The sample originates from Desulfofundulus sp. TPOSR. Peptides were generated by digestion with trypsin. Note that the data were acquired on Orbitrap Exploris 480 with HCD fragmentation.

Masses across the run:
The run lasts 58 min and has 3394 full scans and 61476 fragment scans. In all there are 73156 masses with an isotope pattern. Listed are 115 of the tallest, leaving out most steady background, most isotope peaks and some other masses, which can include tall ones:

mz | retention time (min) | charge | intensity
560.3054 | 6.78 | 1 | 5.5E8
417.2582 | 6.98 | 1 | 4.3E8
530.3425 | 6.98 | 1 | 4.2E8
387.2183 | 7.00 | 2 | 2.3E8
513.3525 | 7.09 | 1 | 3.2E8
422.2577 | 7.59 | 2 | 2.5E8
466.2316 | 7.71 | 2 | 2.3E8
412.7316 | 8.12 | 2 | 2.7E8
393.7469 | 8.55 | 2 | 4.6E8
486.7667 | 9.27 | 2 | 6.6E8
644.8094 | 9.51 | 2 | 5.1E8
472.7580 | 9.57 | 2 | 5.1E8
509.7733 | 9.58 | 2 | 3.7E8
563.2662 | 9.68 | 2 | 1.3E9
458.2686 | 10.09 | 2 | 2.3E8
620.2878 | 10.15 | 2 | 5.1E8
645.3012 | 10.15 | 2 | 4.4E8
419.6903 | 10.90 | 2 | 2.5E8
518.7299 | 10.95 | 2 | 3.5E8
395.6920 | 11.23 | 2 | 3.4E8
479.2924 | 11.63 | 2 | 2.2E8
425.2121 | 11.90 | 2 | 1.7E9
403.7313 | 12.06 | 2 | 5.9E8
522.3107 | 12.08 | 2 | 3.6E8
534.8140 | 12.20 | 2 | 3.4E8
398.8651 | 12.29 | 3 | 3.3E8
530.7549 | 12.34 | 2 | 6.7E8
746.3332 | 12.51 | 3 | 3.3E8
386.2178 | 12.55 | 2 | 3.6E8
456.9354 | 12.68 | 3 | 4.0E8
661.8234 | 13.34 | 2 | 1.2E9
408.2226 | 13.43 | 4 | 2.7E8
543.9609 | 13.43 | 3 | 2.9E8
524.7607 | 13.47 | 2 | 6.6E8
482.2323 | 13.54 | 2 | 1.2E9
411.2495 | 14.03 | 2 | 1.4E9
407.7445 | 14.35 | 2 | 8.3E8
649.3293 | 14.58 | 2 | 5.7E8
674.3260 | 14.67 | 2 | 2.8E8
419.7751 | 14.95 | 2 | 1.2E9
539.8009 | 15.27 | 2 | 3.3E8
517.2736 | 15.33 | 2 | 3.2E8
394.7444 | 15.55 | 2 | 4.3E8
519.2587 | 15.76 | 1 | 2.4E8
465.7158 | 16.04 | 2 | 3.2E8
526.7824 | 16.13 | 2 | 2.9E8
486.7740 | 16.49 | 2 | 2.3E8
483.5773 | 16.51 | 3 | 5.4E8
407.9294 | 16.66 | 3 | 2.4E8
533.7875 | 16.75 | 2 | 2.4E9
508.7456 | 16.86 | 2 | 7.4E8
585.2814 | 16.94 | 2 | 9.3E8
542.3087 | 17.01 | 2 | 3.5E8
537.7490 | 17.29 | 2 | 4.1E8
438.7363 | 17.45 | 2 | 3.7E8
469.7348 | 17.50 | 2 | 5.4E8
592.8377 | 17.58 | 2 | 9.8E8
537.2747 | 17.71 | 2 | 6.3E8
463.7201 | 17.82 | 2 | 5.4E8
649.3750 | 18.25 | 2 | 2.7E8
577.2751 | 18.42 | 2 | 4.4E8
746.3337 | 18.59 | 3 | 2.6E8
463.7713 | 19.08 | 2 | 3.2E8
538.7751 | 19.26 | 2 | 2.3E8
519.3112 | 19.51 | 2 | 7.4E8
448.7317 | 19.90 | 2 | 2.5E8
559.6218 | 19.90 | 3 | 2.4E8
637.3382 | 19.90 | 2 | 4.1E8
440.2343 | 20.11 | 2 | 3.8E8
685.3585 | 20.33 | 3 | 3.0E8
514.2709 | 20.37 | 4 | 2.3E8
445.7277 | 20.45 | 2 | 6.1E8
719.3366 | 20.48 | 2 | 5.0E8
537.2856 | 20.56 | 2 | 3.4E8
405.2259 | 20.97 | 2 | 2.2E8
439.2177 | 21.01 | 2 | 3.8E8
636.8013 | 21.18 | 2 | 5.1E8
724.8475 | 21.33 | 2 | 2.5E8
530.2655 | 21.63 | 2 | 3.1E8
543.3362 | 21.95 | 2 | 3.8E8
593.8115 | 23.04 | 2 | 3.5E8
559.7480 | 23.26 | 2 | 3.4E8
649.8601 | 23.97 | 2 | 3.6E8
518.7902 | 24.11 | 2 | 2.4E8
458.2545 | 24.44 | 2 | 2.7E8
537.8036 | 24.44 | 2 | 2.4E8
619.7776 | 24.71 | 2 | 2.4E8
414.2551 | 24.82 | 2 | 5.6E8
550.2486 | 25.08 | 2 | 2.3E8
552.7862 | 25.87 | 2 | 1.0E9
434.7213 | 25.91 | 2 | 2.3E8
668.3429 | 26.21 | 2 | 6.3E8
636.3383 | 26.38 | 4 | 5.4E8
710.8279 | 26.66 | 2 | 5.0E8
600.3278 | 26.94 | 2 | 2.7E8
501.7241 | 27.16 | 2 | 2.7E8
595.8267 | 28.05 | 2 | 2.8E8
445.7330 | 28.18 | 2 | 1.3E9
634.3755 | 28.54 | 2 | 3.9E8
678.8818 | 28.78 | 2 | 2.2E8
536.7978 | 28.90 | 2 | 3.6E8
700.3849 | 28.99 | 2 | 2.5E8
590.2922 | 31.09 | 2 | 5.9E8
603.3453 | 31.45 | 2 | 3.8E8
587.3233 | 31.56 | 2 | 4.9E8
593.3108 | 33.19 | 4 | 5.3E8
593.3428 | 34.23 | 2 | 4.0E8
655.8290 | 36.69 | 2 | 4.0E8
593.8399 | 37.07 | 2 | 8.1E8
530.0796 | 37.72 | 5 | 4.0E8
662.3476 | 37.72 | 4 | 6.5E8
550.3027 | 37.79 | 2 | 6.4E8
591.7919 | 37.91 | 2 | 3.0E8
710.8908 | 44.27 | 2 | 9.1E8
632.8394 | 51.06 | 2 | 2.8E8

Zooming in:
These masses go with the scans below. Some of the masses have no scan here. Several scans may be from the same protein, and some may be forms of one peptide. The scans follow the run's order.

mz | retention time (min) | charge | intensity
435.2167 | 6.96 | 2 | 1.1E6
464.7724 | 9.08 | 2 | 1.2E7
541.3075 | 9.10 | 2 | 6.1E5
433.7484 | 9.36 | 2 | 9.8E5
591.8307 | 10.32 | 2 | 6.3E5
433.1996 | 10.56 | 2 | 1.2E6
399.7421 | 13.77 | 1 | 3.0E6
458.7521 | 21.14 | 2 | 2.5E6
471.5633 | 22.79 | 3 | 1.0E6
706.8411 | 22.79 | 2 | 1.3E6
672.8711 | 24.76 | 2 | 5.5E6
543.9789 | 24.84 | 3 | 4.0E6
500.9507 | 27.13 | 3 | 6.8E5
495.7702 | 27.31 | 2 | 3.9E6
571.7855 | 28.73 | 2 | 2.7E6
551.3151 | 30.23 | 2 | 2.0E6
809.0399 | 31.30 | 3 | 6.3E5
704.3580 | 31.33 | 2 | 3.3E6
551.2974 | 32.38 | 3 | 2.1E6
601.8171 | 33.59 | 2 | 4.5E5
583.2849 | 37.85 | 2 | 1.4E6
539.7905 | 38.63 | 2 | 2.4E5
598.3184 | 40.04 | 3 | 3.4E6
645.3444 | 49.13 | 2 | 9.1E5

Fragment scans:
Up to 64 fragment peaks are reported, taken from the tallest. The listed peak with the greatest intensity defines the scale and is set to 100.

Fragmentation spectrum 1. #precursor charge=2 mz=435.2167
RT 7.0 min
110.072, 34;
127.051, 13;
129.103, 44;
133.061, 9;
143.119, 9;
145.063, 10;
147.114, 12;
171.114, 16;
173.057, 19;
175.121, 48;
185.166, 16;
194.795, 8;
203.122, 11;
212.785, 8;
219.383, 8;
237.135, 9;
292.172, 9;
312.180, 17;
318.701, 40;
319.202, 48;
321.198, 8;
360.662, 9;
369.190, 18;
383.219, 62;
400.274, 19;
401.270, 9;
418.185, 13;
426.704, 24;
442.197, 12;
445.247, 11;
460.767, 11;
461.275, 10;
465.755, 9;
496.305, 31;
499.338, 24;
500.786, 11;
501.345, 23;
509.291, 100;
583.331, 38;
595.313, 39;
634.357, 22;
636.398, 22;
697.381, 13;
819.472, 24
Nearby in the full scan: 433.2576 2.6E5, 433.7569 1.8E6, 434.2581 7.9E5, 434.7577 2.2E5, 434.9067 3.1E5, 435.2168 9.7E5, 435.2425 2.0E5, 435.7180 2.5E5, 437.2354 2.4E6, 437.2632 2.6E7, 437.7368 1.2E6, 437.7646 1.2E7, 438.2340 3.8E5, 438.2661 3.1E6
Assignment: DGNSLAHR
Confidence: 0.99
Close rivals: none in contention
From: DNA polymerase I (polA, A0A1M6FAG6, Desulfofundulus thermosubterraneus)
Ion assignments: {"imm. H": 110.072, "a2": 145.063, "b2": 173.057, "y1": 175.121, "y5^2": 292.172, "y2": 312.180, "y7-17^2": 369.190, "y3": 383.219, "prec-17^2": 426.704, "y4": 496.305, "y5": 583.331, "y6": 697.381}

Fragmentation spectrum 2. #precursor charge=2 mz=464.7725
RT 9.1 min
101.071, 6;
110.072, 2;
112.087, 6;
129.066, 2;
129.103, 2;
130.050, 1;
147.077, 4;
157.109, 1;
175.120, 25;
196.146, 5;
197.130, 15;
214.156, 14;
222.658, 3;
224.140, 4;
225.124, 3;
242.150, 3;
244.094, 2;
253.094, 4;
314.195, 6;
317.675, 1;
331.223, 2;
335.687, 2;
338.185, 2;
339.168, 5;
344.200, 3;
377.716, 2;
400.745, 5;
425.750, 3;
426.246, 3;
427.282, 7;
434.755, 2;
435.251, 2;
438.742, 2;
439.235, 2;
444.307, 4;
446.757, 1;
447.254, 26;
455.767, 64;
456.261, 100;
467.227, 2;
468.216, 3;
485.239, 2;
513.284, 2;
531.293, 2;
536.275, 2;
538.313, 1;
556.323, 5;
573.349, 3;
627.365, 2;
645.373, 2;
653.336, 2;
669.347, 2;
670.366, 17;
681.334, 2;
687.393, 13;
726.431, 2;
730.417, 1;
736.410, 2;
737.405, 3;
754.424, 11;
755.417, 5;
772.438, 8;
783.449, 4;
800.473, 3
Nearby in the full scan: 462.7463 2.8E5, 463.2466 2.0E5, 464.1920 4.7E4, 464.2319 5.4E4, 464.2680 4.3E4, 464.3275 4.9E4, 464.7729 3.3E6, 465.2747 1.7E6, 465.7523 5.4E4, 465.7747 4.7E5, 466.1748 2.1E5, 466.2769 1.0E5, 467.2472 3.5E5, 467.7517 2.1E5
Assignment: QLNEIRR
Confidence: 0.99
Close rivals: none in contention
From: Putative pyruvate, phosphate dikinase regulatory protein (SAMN02745219_00018, A0A1M6A5T5, Desulfofundulus thermosubterraneus)
Ion assignments: {"a1": 101.071, "imm. R-17": 112.087, "y1-18": 157.109, "y1": 175.120, "a2": 214.156, "b2-18": 224.140, "b2-17": 225.124, "b2": 242.150, "int NE": 244.094, "y2-17": 314.195, "y2": 331.223, "y5-17^2": 335.687, "b3-18": 338.185, "b3-17": 339.168, "y5^2": 344.200, "b6^2": 377.716, "y6^2": 400.745, "y3-17": 427.282, "y3": 444.307, "prec-18^2": 455.767, "prec-17^2": 456.261, "b4-18": 467.227, "b4-17": 468.216, "b4": 485.239, "int NEIR": 513.284, "y4-17": 556.323, "y4": 573.349, "y5-17": 670.366, "y5": 687.393, "a6": 726.431, "b6-18": 736.410, "b6": 754.424, "y6-17": 783.449, "y6": 800.473}

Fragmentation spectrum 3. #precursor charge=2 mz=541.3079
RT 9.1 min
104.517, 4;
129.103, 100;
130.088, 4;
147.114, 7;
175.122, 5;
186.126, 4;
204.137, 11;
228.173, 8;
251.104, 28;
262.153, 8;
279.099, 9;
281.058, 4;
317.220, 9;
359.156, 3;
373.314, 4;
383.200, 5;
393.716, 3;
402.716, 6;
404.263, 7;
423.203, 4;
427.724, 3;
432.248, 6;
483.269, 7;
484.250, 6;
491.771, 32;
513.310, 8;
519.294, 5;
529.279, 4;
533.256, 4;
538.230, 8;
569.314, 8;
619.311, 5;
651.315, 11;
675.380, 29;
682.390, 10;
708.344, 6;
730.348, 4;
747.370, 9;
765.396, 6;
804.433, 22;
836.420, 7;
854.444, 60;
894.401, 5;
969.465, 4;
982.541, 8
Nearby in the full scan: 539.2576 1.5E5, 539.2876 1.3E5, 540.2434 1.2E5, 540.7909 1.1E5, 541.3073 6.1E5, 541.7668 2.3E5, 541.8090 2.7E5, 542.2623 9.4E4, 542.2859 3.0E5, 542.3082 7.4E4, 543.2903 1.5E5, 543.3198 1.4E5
Assignment: VKGDIHDIGK
Confidence: 0.99
Close rivals: none in contention
From: Cobalamin-binding protein (GFC01_10600, A0A6N7IRN0, Desulfofundulus thermobenzoicus)
Ion assignments: {"y1-18": 129.103, "y1-17": 130.088, "y1": 147.114, "y2-18": 186.126, "y2": 204.137, "b2": 228.173, "y3": 317.220, "b7^2": 383.200, "int GDIH": 423.203, "y8^2": 427.724, "y4": 432.248, "y9^2": 491.771, "b5": 513.310, "y5": 569.314, "y6": 682.390, "b7": 765.396, "y8-18": 836.420, "y8": 854.444, "y9": 982.541}

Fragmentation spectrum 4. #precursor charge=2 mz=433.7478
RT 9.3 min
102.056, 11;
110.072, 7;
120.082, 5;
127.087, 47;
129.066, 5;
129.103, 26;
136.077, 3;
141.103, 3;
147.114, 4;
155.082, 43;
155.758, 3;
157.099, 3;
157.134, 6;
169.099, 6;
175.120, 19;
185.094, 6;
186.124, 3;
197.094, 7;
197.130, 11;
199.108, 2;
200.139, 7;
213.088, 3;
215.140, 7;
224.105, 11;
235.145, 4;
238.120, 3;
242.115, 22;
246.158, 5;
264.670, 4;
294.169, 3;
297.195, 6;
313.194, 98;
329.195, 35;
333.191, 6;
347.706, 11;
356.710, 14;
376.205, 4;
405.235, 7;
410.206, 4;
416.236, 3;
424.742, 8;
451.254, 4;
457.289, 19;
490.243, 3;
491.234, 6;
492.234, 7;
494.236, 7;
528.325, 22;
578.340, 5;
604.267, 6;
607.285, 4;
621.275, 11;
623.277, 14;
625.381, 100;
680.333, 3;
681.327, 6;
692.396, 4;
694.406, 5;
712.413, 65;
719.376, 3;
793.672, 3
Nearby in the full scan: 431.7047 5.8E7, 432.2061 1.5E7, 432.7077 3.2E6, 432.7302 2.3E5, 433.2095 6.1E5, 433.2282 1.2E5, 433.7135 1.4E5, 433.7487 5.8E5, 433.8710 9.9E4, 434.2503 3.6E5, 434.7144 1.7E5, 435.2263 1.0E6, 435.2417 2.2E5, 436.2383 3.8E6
Assignment: GPSPAKPGR
Confidence: 0.99
Close rivals: none in contention
From: Fumarate hydratase subunit beta (SAMN02745219_00423, A0A1M6BK65, Desulfofundulus thermosubterraneus)
Ion assignments: {"a2": 127.087, "int PA-28": 141.103, "b2": 155.082, "int PS-28": 157.099, "int PA": 169.099, "y1": 175.120, "int PS": 185.094, "int AK": 200.139, "b3-18": 224.105, "b3": 242.115, "y5^2": 264.670, "int PAK": 297.195, "y6^2": 313.194, "y3": 329.195, "y7-18^2": 347.706, "y7^2": 356.710, "y8^2": 405.235, "b5": 410.206, "prec-18^2": 424.742, "y4": 457.289, "y5": 528.325, "y6": 625.381, "y7-18": 694.406, "y7": 712.413}

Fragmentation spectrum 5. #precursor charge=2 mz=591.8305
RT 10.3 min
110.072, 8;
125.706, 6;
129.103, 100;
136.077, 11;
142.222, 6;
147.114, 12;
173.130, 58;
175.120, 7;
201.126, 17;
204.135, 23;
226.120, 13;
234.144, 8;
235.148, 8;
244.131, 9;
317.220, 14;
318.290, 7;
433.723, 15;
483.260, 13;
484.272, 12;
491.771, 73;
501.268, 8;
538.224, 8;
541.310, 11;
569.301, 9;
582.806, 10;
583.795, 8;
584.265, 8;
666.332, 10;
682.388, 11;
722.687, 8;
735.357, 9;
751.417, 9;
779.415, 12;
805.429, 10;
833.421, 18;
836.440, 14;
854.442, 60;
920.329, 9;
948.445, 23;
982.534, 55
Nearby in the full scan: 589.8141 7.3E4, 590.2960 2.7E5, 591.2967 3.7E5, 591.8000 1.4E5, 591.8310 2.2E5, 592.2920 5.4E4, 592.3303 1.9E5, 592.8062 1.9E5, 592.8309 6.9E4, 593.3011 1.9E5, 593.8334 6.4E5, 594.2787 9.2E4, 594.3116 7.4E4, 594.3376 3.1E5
Compared with scan 3, this peptide measures about 101.05 Da heavier. Shared peaks include scan 3's y1, y2, y3, y5, y6, y8, y9 and y9^2. Shifted by that mass, divided by the ion's charge: scan 3's b7^2 to 433.723 (b8^2 here).
Assignment: TVKGDIHDIGK
Confidence: 0.99
Close rivals: none in contention
From: Cobalamin-binding protein (GFC01_10600, A0A6N7IRN0, Desulfofundulus thermobenzoicus)
Ion assignments: {"imm. H": 110.072, "y1-18": 129.103, "y1": 147.114, "a2": 173.130, "b2": 201.126, "y2": 204.135, "y3": 317.220, "b8^2": 433.723, "b5-18": 483.260, "y9^2": 491.771, "b5": 501.268, "y10^2": 541.310, "y5": 569.301, "y6": 682.388, "b7": 751.417, "y7-18": 779.415, "y8-18": 836.440, "y8": 854.442, "y9": 982.534}

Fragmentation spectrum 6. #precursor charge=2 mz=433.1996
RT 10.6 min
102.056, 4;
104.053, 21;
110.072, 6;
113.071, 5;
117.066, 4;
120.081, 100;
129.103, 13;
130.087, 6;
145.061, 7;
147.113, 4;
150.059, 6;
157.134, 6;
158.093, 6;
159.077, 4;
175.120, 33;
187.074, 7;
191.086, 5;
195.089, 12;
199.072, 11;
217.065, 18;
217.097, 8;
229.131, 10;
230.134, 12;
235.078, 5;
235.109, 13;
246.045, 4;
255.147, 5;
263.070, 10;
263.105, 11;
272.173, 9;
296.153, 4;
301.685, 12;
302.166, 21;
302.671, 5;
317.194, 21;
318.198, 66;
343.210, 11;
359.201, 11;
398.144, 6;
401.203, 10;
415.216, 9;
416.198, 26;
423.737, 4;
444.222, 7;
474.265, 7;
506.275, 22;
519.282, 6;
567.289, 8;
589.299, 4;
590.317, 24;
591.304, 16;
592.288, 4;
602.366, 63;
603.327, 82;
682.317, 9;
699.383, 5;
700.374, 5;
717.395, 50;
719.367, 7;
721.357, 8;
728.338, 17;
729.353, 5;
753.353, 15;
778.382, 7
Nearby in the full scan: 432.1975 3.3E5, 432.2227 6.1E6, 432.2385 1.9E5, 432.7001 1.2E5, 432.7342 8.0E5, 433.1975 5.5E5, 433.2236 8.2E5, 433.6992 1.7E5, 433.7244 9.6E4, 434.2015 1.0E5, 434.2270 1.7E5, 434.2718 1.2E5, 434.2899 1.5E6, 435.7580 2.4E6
Assignment: M(+15.99)DPYAPR
Confidence: 0.99
Close rivals: none in contention
From: Fumarate hydratase subunit beta (SAMN02745219_00423, A0A1M6BK65, Desulfofundulus thermosubterraneus)
Ion assignments: {"imm. M": 104.053, "y1-17": 158.093, "y1": 175.120, "b2-64": 199.072, "a2": 235.078, "y2-17": 255.147, "b2": 263.070, "y2": 272.173, "y5^2": 302.166, "y3": 343.210, "prec-64^2": 401.203, "y4": 506.275, "y5": 603.327}

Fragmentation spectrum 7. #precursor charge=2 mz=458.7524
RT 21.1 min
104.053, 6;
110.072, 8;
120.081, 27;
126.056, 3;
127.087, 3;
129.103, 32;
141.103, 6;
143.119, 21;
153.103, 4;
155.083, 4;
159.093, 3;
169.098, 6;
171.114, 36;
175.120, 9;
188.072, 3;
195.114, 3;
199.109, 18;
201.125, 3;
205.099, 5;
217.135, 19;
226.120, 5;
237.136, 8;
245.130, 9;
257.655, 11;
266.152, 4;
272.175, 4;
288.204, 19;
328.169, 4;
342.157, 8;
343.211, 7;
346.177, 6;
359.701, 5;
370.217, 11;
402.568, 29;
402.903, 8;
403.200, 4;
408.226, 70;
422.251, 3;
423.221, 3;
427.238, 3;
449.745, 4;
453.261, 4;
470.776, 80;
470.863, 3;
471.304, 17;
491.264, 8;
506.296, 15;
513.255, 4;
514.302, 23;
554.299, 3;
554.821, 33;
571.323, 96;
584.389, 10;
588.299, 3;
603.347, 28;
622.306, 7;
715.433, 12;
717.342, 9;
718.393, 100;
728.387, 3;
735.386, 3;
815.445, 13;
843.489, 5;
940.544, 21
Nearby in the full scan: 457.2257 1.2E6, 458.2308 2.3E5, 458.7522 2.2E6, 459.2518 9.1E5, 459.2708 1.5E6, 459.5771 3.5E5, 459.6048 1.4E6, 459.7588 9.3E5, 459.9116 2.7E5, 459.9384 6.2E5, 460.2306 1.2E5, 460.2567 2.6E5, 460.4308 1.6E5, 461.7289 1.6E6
Assignment: TPFGPELR
Confidence: 0.50
Close rivals: TPFGPEIR (0.50)
Mass alone cannot separate the I and L versions.
From: tRNA (N6-threonylcarbamoyladenosine(37)-N6)-methyltransferase TrmO (tsaA, A0A6N7IQS0, Desulfofundulus thermobenzoicus)
Ion assignments for the leading candidate: {"imm. F": 120.081, "int GP-28": 127.087, "int GP": 155.083, "a2": 171.114, "y1": 175.120, "b2": 199.109, "int FG": 205.099, "int PF-28": 217.135, "int PF": 245.130, "y4^2": 257.655, "y2": 288.204, "b3-18": 328.169, "b3": 346.177, "y6^2": 359.701, "b4": 403.200, "y7^2": 408.226, "prec-18^2": 449.745, "y4": 514.302, "y5-17": 554.299, "y5": 571.323, "y6": 718.393, "y7": 815.445}

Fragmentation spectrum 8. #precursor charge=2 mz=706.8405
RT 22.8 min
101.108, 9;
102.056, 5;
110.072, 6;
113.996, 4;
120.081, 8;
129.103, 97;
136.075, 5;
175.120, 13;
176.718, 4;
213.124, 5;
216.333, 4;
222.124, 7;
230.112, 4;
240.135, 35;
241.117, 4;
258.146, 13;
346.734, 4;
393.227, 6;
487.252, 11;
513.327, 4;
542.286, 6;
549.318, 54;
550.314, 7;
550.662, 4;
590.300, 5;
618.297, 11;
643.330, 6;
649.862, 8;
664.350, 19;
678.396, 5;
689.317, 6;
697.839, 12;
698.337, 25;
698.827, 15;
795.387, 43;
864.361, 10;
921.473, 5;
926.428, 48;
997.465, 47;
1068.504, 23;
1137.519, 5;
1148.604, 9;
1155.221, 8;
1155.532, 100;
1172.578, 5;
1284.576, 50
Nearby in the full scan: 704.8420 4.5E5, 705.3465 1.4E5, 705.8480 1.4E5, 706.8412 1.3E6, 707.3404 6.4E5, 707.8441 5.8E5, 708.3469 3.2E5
Assignment: KESAAMMDGVFAR
Confidence: 0.99
Close rivals: none in contention
From: Xaa-Pro aminopeptidase (SAMN02745219_00185, A0A1M6ALP3, Desulfofundulus thermosubterraneus)
Ion assignments: {"a1": 101.108, "imm. E": 102.056, "imm. F": 120.081, "y1": 175.120, "b2-18": 240.135, "b2-17": 241.117, "b2": 258.146, "y3": 393.227, "b5": 487.252, "y5": 549.318, "a6": 590.300, "b6": 618.297, "y6": 664.350, "prec-18^2": 697.839, "y7": 795.387, "b8": 864.361, "y8": 926.428, "y9": 997.465, "y10": 1068.504, "y11-18": 1137.519, "y11": 1155.532, "y12": 1284.576}

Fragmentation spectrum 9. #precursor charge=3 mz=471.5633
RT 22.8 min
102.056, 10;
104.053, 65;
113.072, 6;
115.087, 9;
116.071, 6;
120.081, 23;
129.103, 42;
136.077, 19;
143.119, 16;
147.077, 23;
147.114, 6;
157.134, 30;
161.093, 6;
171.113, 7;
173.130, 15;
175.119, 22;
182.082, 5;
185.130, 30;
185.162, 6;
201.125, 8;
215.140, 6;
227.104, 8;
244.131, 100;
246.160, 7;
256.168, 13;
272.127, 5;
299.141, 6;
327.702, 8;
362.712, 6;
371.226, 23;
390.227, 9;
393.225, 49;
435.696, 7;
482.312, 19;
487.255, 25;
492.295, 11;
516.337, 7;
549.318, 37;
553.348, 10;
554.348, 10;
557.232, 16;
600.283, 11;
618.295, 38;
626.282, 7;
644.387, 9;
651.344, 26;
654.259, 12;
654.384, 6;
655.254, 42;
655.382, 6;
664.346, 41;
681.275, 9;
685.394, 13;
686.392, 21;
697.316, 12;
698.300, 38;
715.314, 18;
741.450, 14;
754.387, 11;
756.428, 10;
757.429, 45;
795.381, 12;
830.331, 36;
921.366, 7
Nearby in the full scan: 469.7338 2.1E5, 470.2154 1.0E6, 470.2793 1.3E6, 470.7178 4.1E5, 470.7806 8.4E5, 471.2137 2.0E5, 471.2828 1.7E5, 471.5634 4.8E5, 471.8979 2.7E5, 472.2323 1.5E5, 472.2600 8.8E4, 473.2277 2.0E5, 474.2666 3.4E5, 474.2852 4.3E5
The same neutral mass as scan 8, at another charge and at about the same time. The peaks in common include scan 8's b5, b6, y1, y3, y5, y6 and y7.
Assignment: KESAAMMDGVFAR
Confidence: 0.99
Close rivals: none in contention
From: Xaa-Pro aminopeptidase (SAMN02745219_00185, A0A1M6ALP3, Desulfofundulus thermosubterraneus)
Ion assignments: {"imm. E": 102.056, "imm. M": 104.053, "imm. F": 120.081, "y1": 175.119, "b5^2": 244.131, "y2": 246.160, "int DGV": 272.127, "y3": 393.225, "b5": 487.255, "y4": 492.295, "y5": 549.318, "b6-18": 600.283, "b6": 618.295, "y6": 664.346, "y7": 795.381}

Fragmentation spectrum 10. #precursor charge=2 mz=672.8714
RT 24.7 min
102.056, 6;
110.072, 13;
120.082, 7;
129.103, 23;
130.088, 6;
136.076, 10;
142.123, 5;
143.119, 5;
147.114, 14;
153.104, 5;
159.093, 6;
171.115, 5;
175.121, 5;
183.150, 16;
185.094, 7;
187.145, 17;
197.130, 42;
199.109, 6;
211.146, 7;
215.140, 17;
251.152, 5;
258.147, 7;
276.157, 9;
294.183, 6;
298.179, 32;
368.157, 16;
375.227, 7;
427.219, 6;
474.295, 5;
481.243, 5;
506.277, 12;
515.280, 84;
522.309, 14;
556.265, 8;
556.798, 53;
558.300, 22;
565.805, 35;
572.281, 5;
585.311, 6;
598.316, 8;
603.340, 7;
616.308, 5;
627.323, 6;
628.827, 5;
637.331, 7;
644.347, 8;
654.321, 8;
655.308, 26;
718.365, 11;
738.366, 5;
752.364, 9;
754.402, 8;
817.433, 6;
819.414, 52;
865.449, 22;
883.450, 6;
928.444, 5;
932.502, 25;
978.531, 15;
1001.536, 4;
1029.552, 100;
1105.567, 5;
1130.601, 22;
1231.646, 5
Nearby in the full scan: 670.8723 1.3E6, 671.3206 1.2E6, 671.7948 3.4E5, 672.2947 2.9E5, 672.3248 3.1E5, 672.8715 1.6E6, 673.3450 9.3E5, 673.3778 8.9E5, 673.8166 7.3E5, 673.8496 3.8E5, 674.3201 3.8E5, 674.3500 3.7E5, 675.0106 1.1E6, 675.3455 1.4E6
Assignment: LTTPLTDEVVEK
Confidence: 0.99
Close rivals: none in contention
From: Fumarate hydratase subunit beta (SAMN02745219_00423, A0A1M6BK65, Desulfofundulus thermosubterraneus)
Ion assignments: {"imm. E": 102.056, "y1-18": 129.103, "y1-17": 130.088, "y1": 147.114, "int TP-28": 171.115, "int PL-28": 183.150, "a2": 187.145, "b2-18": 197.130, "int TP": 199.109, "int PL": 211.146, "b2": 215.140, "y2-18": 258.147, "y2": 276.157, "b3-18": 298.179, "y3": 375.227, "int PLTD": 427.219, "y4": 474.295, "y9-18^2": 506.277, "y9^2": 515.280, "int PLTDE": 556.265, "y10-18^2": 556.798, "y10^2": 565.805, "y5": 603.340, "y6": 718.365, "y7": 819.414, "y8": 932.502, "y9": 1029.552, "y10": 1130.601, "y11": 1231.646}

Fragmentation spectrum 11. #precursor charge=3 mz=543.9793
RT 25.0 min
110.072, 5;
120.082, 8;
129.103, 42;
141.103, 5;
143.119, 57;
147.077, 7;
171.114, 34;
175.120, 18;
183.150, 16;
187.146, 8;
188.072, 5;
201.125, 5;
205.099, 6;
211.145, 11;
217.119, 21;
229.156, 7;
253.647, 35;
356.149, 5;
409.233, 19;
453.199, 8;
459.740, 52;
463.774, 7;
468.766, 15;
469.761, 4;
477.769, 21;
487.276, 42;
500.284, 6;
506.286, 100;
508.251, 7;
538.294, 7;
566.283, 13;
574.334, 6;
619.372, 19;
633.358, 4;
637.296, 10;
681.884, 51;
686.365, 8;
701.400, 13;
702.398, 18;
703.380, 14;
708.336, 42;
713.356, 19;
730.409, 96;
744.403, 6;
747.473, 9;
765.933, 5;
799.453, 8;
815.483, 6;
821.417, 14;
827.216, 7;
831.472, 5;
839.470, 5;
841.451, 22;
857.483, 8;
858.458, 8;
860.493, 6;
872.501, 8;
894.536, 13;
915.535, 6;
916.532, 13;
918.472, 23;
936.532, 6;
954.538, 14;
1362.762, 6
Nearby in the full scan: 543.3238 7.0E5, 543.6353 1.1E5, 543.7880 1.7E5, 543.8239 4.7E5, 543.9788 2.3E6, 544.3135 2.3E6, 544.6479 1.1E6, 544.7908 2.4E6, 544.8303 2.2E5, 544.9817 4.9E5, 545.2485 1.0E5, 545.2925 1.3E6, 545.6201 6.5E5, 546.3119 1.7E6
Assignment: VAPPEEIFKLPPHR
Confidence: 0.99
Close rivals: none in contention
From: Putative pyruvate, phosphate dikinase regulatory protein (SAMN02745219_00018, A0A1M6A5T5, Desulfofundulus thermosubterraneus)
Ion assignments: {"imm. H": 110.072, "imm. F": 120.082, "a2": 143.119, "b2": 171.114, "y1": 175.120, "int LP-28": 183.150, "int LP": 211.145, "y4^2": 253.647, "int PEE": 356.149, "y3": 409.233, "int PPEE": 453.199, "y12^3": 487.276, "y4": 506.286, "int PPEEI": 566.283, "y5": 619.372, "y10^2": 633.358, "y11^2": 681.884, "int PPEEIF": 713.356, "y12^2": 730.409, "y6": 747.473, "y13^2": 765.933, "y7": 894.536, "y11": 1362.762}

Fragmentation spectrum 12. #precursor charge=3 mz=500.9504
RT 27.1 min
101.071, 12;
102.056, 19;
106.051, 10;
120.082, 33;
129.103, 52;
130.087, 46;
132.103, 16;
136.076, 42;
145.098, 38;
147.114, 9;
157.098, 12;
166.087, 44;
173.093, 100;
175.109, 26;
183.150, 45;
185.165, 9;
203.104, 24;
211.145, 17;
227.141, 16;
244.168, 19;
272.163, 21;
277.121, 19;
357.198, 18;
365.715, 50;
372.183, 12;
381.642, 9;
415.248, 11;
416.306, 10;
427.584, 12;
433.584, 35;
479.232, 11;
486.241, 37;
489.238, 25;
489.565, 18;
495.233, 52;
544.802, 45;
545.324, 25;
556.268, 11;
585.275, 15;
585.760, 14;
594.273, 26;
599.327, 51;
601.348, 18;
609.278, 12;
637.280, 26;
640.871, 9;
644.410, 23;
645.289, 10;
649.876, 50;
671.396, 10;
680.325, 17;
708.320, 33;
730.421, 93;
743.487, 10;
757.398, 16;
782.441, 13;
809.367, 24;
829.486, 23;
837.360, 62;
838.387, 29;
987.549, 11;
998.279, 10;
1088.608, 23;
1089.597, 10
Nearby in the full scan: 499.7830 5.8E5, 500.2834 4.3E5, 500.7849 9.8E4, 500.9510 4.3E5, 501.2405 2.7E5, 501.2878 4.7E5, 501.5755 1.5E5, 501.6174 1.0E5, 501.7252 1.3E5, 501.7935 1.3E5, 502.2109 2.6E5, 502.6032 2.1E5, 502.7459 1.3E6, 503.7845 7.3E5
Assignment: TTPLTDEVVEKLR
Confidence: 0.99
Close rivals: none in contention
From: Fumarate hydratase subunit beta (SAMN02745219_00423, A0A1M6BK65, Desulfofundulus thermosubterraneus)
Ion assignments: {"imm. E": 102.056, "a2": 175.109, "b2": 203.104, "a3": 272.163, "y3": 416.306, "y11^3": 433.584, "y9^2": 544.802, "y10^2": 601.348, "y11-18^2": 640.871, "y5": 644.410, "y11^2": 649.876, "y6": 743.487, "y8": 987.549, "y9": 1088.608}

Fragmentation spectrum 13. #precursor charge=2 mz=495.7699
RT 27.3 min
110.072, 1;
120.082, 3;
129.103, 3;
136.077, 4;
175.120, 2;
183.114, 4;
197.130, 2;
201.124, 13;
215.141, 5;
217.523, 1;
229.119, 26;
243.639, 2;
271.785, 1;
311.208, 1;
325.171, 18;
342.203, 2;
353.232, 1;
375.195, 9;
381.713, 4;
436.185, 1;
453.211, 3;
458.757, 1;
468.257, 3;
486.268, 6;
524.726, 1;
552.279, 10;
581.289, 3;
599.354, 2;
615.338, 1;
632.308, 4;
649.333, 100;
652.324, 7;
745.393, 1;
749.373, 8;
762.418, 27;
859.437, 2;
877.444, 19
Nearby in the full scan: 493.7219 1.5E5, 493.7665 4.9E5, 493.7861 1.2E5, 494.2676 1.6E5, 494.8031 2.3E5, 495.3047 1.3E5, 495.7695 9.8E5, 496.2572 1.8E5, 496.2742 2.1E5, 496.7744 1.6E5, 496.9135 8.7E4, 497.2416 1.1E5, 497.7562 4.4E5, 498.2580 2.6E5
Assignment: LDLPVRDY
Confidence: 0.99
Close rivals: none in contention
From: Chemotaxis protein CheW (SAMN02745219_00455, A0A1M6BNE9, Desulfofundulus thermosubterraneus)
Ion assignments: {"imm. Y": 136.077, "int PV": 197.130, "a2": 201.124, "b2": 229.119, "y5^2": 325.171, "b3": 342.203, "int PVR": 353.232, "y6^2": 381.713, "y3-17": 436.185, "y3": 453.211, "int PVRD": 468.257, "y4": 552.279, "y5-17": 632.308, "y5": 649.333, "y6-17": 745.393, "y6": 762.418, "y7-18": 859.437, "y7": 877.444}

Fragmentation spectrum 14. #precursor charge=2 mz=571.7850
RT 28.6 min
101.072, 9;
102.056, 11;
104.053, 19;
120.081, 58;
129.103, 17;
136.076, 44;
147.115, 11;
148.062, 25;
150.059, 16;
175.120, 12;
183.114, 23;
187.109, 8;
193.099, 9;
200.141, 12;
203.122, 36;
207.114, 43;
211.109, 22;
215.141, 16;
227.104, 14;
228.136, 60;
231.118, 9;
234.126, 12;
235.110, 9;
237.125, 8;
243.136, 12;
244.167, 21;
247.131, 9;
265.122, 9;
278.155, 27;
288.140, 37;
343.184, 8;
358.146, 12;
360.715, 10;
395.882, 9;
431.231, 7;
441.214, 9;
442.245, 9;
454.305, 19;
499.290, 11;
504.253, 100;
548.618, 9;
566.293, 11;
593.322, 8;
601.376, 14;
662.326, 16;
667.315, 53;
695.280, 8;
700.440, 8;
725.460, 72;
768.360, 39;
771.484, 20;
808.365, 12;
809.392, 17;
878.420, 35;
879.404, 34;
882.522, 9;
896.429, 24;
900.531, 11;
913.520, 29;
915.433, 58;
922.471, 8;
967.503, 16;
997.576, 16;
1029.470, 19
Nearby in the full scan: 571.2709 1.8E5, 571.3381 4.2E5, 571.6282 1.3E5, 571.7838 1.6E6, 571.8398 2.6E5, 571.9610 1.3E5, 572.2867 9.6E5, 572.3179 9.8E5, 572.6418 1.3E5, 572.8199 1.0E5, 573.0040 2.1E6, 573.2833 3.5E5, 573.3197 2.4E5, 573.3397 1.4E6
Assignment: LNFTYPEMK
Confidence: 0.99
Close rivals: none in contention
From: Cobalamin-binding protein (GFC01_10600, A0A6N7IRN0, Desulfofundulus thermobenzoicus)
Ion assignments: {"imm. E": 102.056, "imm. M": 104.053, "imm. F": 120.081, "y1-18": 129.103, "imm. Y": 136.076, "y1": 147.115, "a2": 200.141, "b2-17": 211.109, "b2": 228.136, "y2": 278.155, "int PEM": 358.146, "y4": 504.253, "y5": 667.315, "y6": 768.360, "y7": 915.433, "y8": 1029.470}

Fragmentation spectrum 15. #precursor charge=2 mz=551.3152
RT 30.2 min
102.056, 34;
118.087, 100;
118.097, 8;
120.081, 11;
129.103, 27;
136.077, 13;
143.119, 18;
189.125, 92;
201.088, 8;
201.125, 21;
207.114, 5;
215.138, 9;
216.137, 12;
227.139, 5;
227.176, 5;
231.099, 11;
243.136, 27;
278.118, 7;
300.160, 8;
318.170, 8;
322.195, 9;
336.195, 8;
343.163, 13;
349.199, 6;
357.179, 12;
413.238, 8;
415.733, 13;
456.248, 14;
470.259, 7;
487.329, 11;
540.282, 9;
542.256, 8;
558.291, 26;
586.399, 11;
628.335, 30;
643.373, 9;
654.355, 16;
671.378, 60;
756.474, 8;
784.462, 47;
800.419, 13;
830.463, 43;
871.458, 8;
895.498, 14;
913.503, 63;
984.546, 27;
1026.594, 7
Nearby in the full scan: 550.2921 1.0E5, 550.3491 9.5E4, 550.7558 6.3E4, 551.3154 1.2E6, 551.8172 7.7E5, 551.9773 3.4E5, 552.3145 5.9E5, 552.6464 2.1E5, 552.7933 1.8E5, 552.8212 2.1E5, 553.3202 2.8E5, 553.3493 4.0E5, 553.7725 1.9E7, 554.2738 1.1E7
Assignment: SKVNEILEAV
Confidence: 0.99
Close rivals: none in contention
From: Large ribosomal subunit protein bL12 (rplL, A0A1M6LZB9, Desulfofundulus thermosubterraneus)
Ion assignments: {"imm. E": 102.056, "y1": 118.087, "y2": 189.125, "int EA": 201.088, "b2": 216.137, "int IL": 227.176, "int EI": 243.136, "y3-18": 300.160, "y3": 318.170, "b6^2": 336.195, "int VNE": 343.163, "int NEI": 357.179, "y4-18": 413.238, "int VNEI": 456.248, "b5-18": 540.282, "b5": 558.291, "b6-17": 654.355, "b6": 671.378, "b7": 784.462, "b8-18": 895.498, "b8": 913.503, "b9": 984.546}

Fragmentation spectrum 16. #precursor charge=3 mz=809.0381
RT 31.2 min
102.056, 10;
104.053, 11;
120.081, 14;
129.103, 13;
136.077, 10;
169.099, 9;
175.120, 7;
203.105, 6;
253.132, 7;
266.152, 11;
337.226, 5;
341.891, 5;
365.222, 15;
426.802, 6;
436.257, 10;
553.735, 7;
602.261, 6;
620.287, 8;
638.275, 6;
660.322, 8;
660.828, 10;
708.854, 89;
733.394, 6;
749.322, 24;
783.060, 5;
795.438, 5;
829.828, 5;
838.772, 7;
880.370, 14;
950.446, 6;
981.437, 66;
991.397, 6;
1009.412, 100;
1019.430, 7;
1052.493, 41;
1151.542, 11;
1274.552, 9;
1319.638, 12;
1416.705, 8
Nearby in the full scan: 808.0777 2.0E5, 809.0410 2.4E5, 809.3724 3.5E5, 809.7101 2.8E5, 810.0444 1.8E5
Assignment: RYNADEMEPPAVAGDNMEFLR
Confidence: 0.99
Close rivals: none in contention
From: Chemotaxis protein CheW (SAMN02745219_00455, A0A1M6BNE9, Desulfofundulus thermosubterraneus)
Ion assignments: {"imm. E": 102.056, "imm. M": 104.053, "imm. F": 120.081, "imm. Y": 136.077, "int PA": 169.099, "y1": 175.120, "b4^2": 253.132, "int PPA": 266.152, "int PPAV": 365.222, "int PPAVA": 436.257, "b9^2": 553.735, "b10^2": 602.261, "b5": 620.287, "y12^2": 660.322, "y12^2 isotope": 660.828, "y13^2": 708.854, "b6": 749.322, "b7": 880.370, "y8": 981.437, "b8-18": 991.397, "b8": 1009.412, "y9": 1052.493, "y10": 1151.542, "b11": 1274.552, "y12": 1319.638, "y13": 1416.705}

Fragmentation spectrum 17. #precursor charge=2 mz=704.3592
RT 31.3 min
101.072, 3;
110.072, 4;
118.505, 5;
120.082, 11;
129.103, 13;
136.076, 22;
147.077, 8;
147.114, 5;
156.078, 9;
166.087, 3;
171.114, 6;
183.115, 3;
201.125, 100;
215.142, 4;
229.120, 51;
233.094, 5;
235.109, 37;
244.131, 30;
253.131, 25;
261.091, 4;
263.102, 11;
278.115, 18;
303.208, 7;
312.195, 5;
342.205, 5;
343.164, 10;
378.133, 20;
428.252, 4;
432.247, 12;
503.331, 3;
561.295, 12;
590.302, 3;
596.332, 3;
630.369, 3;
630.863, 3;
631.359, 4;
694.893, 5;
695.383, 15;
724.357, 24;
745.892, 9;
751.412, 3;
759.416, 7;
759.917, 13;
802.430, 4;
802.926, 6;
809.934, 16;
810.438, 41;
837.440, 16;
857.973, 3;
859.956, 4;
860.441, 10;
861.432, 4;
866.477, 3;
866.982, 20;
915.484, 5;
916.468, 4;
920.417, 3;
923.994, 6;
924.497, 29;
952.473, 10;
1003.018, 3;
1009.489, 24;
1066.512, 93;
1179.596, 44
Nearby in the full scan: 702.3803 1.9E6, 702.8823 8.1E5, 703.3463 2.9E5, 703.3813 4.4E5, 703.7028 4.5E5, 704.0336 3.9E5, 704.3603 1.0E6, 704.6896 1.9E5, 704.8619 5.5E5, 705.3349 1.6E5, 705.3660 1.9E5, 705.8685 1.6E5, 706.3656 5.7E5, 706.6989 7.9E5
Assignment: DILGGDLYEEGVK
Confidence: 0.99
Close rivals: none in contention
From: a variant or close relative of Fumarate hydratase subunit beta (SAMN02745219_00423, A0A1M6BK65, Desulfofundulus thermosubterraneus)
Ion assignments: {"y1-18": 129.103, "imm. Y": 136.076, "y1": 147.114, "int LG": 171.114, "a2": 201.125, "b2": 229.120, "y3": 303.208, "b3": 342.205, "int LGGD": 343.164, "y4": 432.247, "y5": 561.295, "y11^2": 590.302, "y6": 724.357, "y7": 837.440, "y8": 952.473, "y9": 1009.489, "y10": 1066.512, "y11": 1179.596}

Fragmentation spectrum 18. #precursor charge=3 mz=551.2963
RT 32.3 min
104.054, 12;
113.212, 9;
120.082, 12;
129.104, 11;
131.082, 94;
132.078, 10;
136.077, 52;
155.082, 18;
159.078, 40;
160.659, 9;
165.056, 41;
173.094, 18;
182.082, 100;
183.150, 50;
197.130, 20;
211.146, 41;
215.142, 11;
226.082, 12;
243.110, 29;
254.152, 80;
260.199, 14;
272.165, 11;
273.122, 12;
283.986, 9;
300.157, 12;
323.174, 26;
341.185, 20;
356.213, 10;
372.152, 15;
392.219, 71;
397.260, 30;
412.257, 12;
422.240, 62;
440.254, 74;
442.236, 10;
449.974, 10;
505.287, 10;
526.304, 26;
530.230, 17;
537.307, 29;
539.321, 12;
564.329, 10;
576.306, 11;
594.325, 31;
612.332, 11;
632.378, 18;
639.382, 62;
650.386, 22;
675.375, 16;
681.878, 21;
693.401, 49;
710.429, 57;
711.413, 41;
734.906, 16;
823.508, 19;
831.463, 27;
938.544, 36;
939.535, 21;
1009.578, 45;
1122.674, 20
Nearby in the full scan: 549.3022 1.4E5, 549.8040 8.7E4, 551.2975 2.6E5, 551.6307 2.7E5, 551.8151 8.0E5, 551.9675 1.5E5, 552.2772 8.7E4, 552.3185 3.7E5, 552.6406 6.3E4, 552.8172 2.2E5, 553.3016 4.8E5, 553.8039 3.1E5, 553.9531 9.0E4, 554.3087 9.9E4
Assignment: SANQELADLALEHLK
Confidence: 0.99
Close rivals: none in contention
From: DNA polymerase I (polA, A0A1M6FAG6, Desulfofundulus thermosubterraneus)
Ion assignments: {"y1-18": 129.104, "a2": 131.082, "b2": 159.078, "y2": 260.199, "b3": 273.122, "int LAD": 300.157, "int NQE": 372.152, "y3": 397.260, "y7^2": 412.257, "int QELA": 442.236, "y9^2": 505.287, "y4": 526.304, "b5": 530.230, "y5": 639.382, "y12-17^2": 681.878, "y6-17": 693.401, "y6": 710.429, "y7": 823.508, "y8": 938.544, "y9": 1009.578, "y10": 1122.674}

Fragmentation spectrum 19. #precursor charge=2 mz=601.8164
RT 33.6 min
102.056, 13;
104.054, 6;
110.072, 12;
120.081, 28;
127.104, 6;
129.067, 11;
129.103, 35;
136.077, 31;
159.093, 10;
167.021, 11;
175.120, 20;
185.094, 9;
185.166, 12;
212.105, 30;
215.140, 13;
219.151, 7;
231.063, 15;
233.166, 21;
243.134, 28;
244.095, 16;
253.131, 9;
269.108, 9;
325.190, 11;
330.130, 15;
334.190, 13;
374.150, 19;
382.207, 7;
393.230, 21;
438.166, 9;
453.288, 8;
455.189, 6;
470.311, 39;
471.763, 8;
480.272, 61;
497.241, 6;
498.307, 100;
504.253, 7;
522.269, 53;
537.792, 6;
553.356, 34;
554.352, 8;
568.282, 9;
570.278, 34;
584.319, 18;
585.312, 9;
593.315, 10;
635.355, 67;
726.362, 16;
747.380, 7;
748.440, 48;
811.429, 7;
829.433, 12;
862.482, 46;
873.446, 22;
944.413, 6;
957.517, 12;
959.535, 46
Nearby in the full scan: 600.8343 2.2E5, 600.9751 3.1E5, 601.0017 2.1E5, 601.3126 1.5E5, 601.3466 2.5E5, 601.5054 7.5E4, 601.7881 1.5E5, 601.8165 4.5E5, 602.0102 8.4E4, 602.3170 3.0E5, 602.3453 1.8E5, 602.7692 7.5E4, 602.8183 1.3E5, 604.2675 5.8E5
Assignment: AGDPNLLEAFR
Confidence: 0.65
Close rivals: AGDPNLIEAFR (0.35)
Mass alone cannot separate the I and L versions.
From: DNA polymerase I (polA, A0A1M6FAG6, Desulfofundulus thermosubterraneus)
Ion assignments for the leading candidate: {"imm. E": 102.056, "imm. F": 120.081, "b2": 129.067, "y1": 175.120, "int PN": 212.105, "int LE-28": 215.140, "int LE": 243.134, "b3": 244.095, "int PNL": 325.190, "y3": 393.230, "b5-17": 438.166, "b5": 455.189, "y8-17^2": 471.763, "y8^2": 480.272, "y4-18": 504.253, "y4": 522.269, "y9^2": 537.792, "b6": 568.282, "y5": 635.355, "y6": 748.440, "y7": 862.482, "y8": 959.535}

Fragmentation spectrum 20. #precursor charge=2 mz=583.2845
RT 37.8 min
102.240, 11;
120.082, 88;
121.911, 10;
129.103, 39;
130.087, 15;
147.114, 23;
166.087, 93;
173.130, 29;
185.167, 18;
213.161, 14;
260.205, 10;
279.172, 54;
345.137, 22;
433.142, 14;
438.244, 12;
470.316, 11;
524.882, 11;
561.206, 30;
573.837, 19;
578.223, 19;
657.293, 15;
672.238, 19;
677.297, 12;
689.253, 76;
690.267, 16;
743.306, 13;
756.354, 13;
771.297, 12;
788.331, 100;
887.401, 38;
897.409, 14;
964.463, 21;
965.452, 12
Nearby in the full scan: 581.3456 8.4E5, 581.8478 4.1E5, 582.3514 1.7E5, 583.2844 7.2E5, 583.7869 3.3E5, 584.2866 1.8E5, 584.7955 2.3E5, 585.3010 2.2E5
Assignment: MGDEQQVVIF
Confidence: 0.99
Close rivals: none in contention
From: Chemotaxis protein CheW (SAMN02745219_00455, A0A1M6BNE9, Desulfofundulus thermosubterraneus)
Ion assignments: {"imm. F": 120.082, "y1": 166.087, "int VI-28": 185.167, "int VI": 213.161, "y2": 279.172, "b4": 433.142, "b5": 561.206, "b6-17": 672.238, "b6": 689.253, "b7-17": 771.297, "b7": 788.331, "b8": 887.401}

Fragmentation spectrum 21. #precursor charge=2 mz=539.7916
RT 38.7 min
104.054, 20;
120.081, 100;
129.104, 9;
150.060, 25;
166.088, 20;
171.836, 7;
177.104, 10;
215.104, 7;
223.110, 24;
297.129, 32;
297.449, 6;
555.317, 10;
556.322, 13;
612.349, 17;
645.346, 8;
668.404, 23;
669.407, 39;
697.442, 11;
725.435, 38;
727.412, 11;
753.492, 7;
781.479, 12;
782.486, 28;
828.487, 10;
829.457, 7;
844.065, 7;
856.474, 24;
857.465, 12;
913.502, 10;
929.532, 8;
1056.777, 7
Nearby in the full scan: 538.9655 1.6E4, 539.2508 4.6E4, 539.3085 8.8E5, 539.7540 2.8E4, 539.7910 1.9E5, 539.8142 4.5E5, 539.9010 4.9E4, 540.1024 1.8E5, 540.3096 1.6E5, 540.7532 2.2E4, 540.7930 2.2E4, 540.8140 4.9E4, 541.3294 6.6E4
Assignment: IRVDQLMGF
Confidence: 0.98
Close rivals: none in contention
From: NADH-quinone oxidoreductase subunit H (nuoH, A0A6N7IRI9, Desulfofundulus thermobenzoicus)
Ion assignments: {"imm. M": 104.054, "imm. F": 120.081, "y1": 166.088, "int VD": 215.104, "y2": 223.110, "b5": 612.349, "a6": 697.442, "b6": 725.435, "a7": 828.487, "b7": 856.474, "b8": 913.502}

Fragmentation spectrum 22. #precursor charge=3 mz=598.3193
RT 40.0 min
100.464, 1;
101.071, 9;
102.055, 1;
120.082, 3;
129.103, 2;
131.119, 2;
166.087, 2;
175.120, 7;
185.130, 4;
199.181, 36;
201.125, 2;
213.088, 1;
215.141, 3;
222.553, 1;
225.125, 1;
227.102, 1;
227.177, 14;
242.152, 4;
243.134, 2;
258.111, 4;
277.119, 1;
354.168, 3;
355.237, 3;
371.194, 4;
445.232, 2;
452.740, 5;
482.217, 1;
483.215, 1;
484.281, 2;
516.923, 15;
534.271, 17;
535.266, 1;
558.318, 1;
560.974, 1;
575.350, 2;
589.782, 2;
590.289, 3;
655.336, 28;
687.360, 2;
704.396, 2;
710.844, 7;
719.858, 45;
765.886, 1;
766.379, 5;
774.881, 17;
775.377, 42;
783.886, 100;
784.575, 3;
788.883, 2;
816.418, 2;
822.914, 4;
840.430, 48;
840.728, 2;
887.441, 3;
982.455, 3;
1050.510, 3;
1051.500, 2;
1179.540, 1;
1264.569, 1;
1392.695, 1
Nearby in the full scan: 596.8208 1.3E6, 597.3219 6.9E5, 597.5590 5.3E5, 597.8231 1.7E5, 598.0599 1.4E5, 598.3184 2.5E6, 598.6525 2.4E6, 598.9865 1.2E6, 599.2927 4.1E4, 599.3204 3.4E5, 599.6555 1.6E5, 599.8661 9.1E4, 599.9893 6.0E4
Assignment: ILQELEYAEEIMRR
Confidence: 0.99
Close rivals: none in contention
From: Putative pyruvate, phosphate dikinase regulatory protein (SAMN02745219_00018, A0A1M6A5T5, Desulfofundulus thermosubterraneus)
Ion assignments: {"imm. Q": 101.071, "imm. E": 102.055, "y1": 175.120, "a2": 199.181, "int EL-28": 215.141, "int EL-18": 225.125, "b2": 227.177, "int LQ": 242.152, "int EL": 243.134, "int QE": 258.111, "b3": 355.237, "int LQE": 371.194, "y3-17": 445.232, "y7^2": 452.740, "b4": 484.281, "y8^2": 534.271, "y4-17": 558.318, "y4": 575.350, "y9-18^2": 589.782, "y9-18^2 isotope": 590.289, "y10^2": 655.336, "y5-17": 687.360, "y5": 704.396, "y11^2": 719.858, "y12-18^2": 774.881, "y12-17^2": 775.377, "y12^2": 783.886, "y13^2": 840.430, "y7-17": 887.441, "y8-17": 1050.510}

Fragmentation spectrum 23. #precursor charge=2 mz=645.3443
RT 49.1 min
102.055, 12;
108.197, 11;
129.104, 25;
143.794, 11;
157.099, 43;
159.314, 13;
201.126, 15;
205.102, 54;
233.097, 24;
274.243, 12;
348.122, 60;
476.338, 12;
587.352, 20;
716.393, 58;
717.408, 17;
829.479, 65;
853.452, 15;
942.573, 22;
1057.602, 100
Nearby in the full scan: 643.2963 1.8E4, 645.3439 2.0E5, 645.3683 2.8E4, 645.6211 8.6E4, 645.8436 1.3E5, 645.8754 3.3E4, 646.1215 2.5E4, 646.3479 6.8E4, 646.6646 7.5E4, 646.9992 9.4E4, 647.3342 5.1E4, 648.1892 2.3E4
Assignment: TMDLLEDLLAR
Confidence: 0.99
Close rivals: none in contention
From: MarR family transcriptional regulator, 2-MHQ and catechol-resistance regulon repressor (SAMN02745219_00472, A0A1M6BPU9, Desulfofundulus thermosubterraneus)
Ion assignments: {"imm. E": 102.055, "a2": 205.102, "b2": 233.097, "b3": 348.122, "y5": 587.352, "y6": 716.393, "y7": 829.479, "y8": 942.573, "y9": 1057.602}

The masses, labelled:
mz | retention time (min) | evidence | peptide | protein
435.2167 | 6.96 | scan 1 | DGNSLAHR | polA
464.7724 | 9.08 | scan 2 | QLNEIRR | Putative pyruvate, phosphate dikinase regulatory protein (A0A1M6A5T5)
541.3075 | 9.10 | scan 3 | VKGDIHDIGK | Cobalamin-binding protein (A0A6N7IRN0)
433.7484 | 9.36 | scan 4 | GPSPAKPGR | Fumarate hydratase subunit beta (A0A1M6BK65)
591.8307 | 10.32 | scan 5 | TVKGDIHDIGK | Cobalamin-binding protein (A0A6N7IRN0)
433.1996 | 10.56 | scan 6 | M(+15.99)DPYAPR | Fumarate hydratase subunit beta (A0A1M6BK65)
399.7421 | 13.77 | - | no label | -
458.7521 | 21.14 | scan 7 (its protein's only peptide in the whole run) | TPFGPELR (I or L uncertain) | tsaA (rests on one peptide)
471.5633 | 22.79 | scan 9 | KESAAMMDGVFAR | Xaa-Pro aminopeptidase (A0A1M6ALP3)
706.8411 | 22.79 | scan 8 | KESAAMMDGVFAR | Xaa-Pro aminopeptidase (A0A1M6ALP3)
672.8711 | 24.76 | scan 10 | LTTPLTDEVVEK | Fumarate hydratase subunit beta (A0A1M6BK65)
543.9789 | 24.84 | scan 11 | VAPPEEIFKLPPHR | Putative pyruvate, phosphate dikinase regulatory protein (A0A1M6A5T5)
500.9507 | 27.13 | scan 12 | TTPLTDEVVEKLR | Fumarate hydratase subunit beta (A0A1M6BK65)
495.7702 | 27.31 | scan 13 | LDLPVRDY | Chemotaxis protein CheW (A0A1M6BNE9)
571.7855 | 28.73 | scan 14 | LNFTYPEMK | Cobalamin-binding protein (A0A6N7IRN0)
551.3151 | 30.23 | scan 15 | SKVNEILEAV | rplL
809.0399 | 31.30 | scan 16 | RYNADEMEPPAVAGDNMEFLR | Chemotaxis protein CheW (A0A1M6BNE9)
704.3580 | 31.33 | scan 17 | DILGGDLYEEGVK | a variant or close relative of Fumarate hydratase subunit beta (A0A1M6BK65)
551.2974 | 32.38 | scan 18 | SANQELADLALEHLK | polA
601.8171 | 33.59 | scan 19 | AGDPNLLEAFR (I or L uncertain) | polA
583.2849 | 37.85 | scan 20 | MGDEQQVVIF | Chemotaxis protein CheW (A0A1M6BNE9)
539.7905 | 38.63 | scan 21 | IRVDQLMGF | nuoH
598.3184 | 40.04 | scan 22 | ILQELEYAEEIMRR | Putative pyruvate, phosphate dikinase regulatory protein (A0A1M6A5T5)
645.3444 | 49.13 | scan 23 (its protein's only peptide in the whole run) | TMDLLEDLLAR | MarR family transcriptional regulator, 2-MHQ and catechol-resistance regulon repressor (A0A1M6BPU9) (rests on one peptide)

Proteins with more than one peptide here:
- Scans 1, 18 and 19: 3 peptides of DNA polymerase I (polA, A0A1M6FAG6, Desulfofundulus thermosubterraneus). These scans cover residues 10-17, 432-446 and 676-686 of its 888 residues.
- Scans 2, 11 and 22: 3 peptides of Putative pyruvate, phosphate dikinase regulatory protein (SAMN02745219_00018, A0A1M6A5T5, Desulfofundulus thermosubterraneus). These scans cover residues 196-209, 219-225 and 245-258 of its 290 residues.
- Scans 3, 5 and 14: 3 peptides of Cobalamin-binding protein (GFC01_10600, A0A6N7IRN0, Desulfofundulus thermobenzoicus). These scans cover residues 92-102 and 146-154 of its 207 residues.
- Scans 4, 6, 10, 12 and 17: 5 peptides of Fumarate hydratase subunit beta (SAMN02745219_00423, A0A1M6BK65, Desulfofundulus thermosubterraneus) or of its close relatives.
- Scans 13, 16 and 20: 3 peptides of Chemotaxis protein CheW (SAMN02745219_00455, A0A1M6BNE9, Desulfofundulus thermosubterraneus). These scans cover residues 1-10, 63-70 and 98-118 of its 137 residues.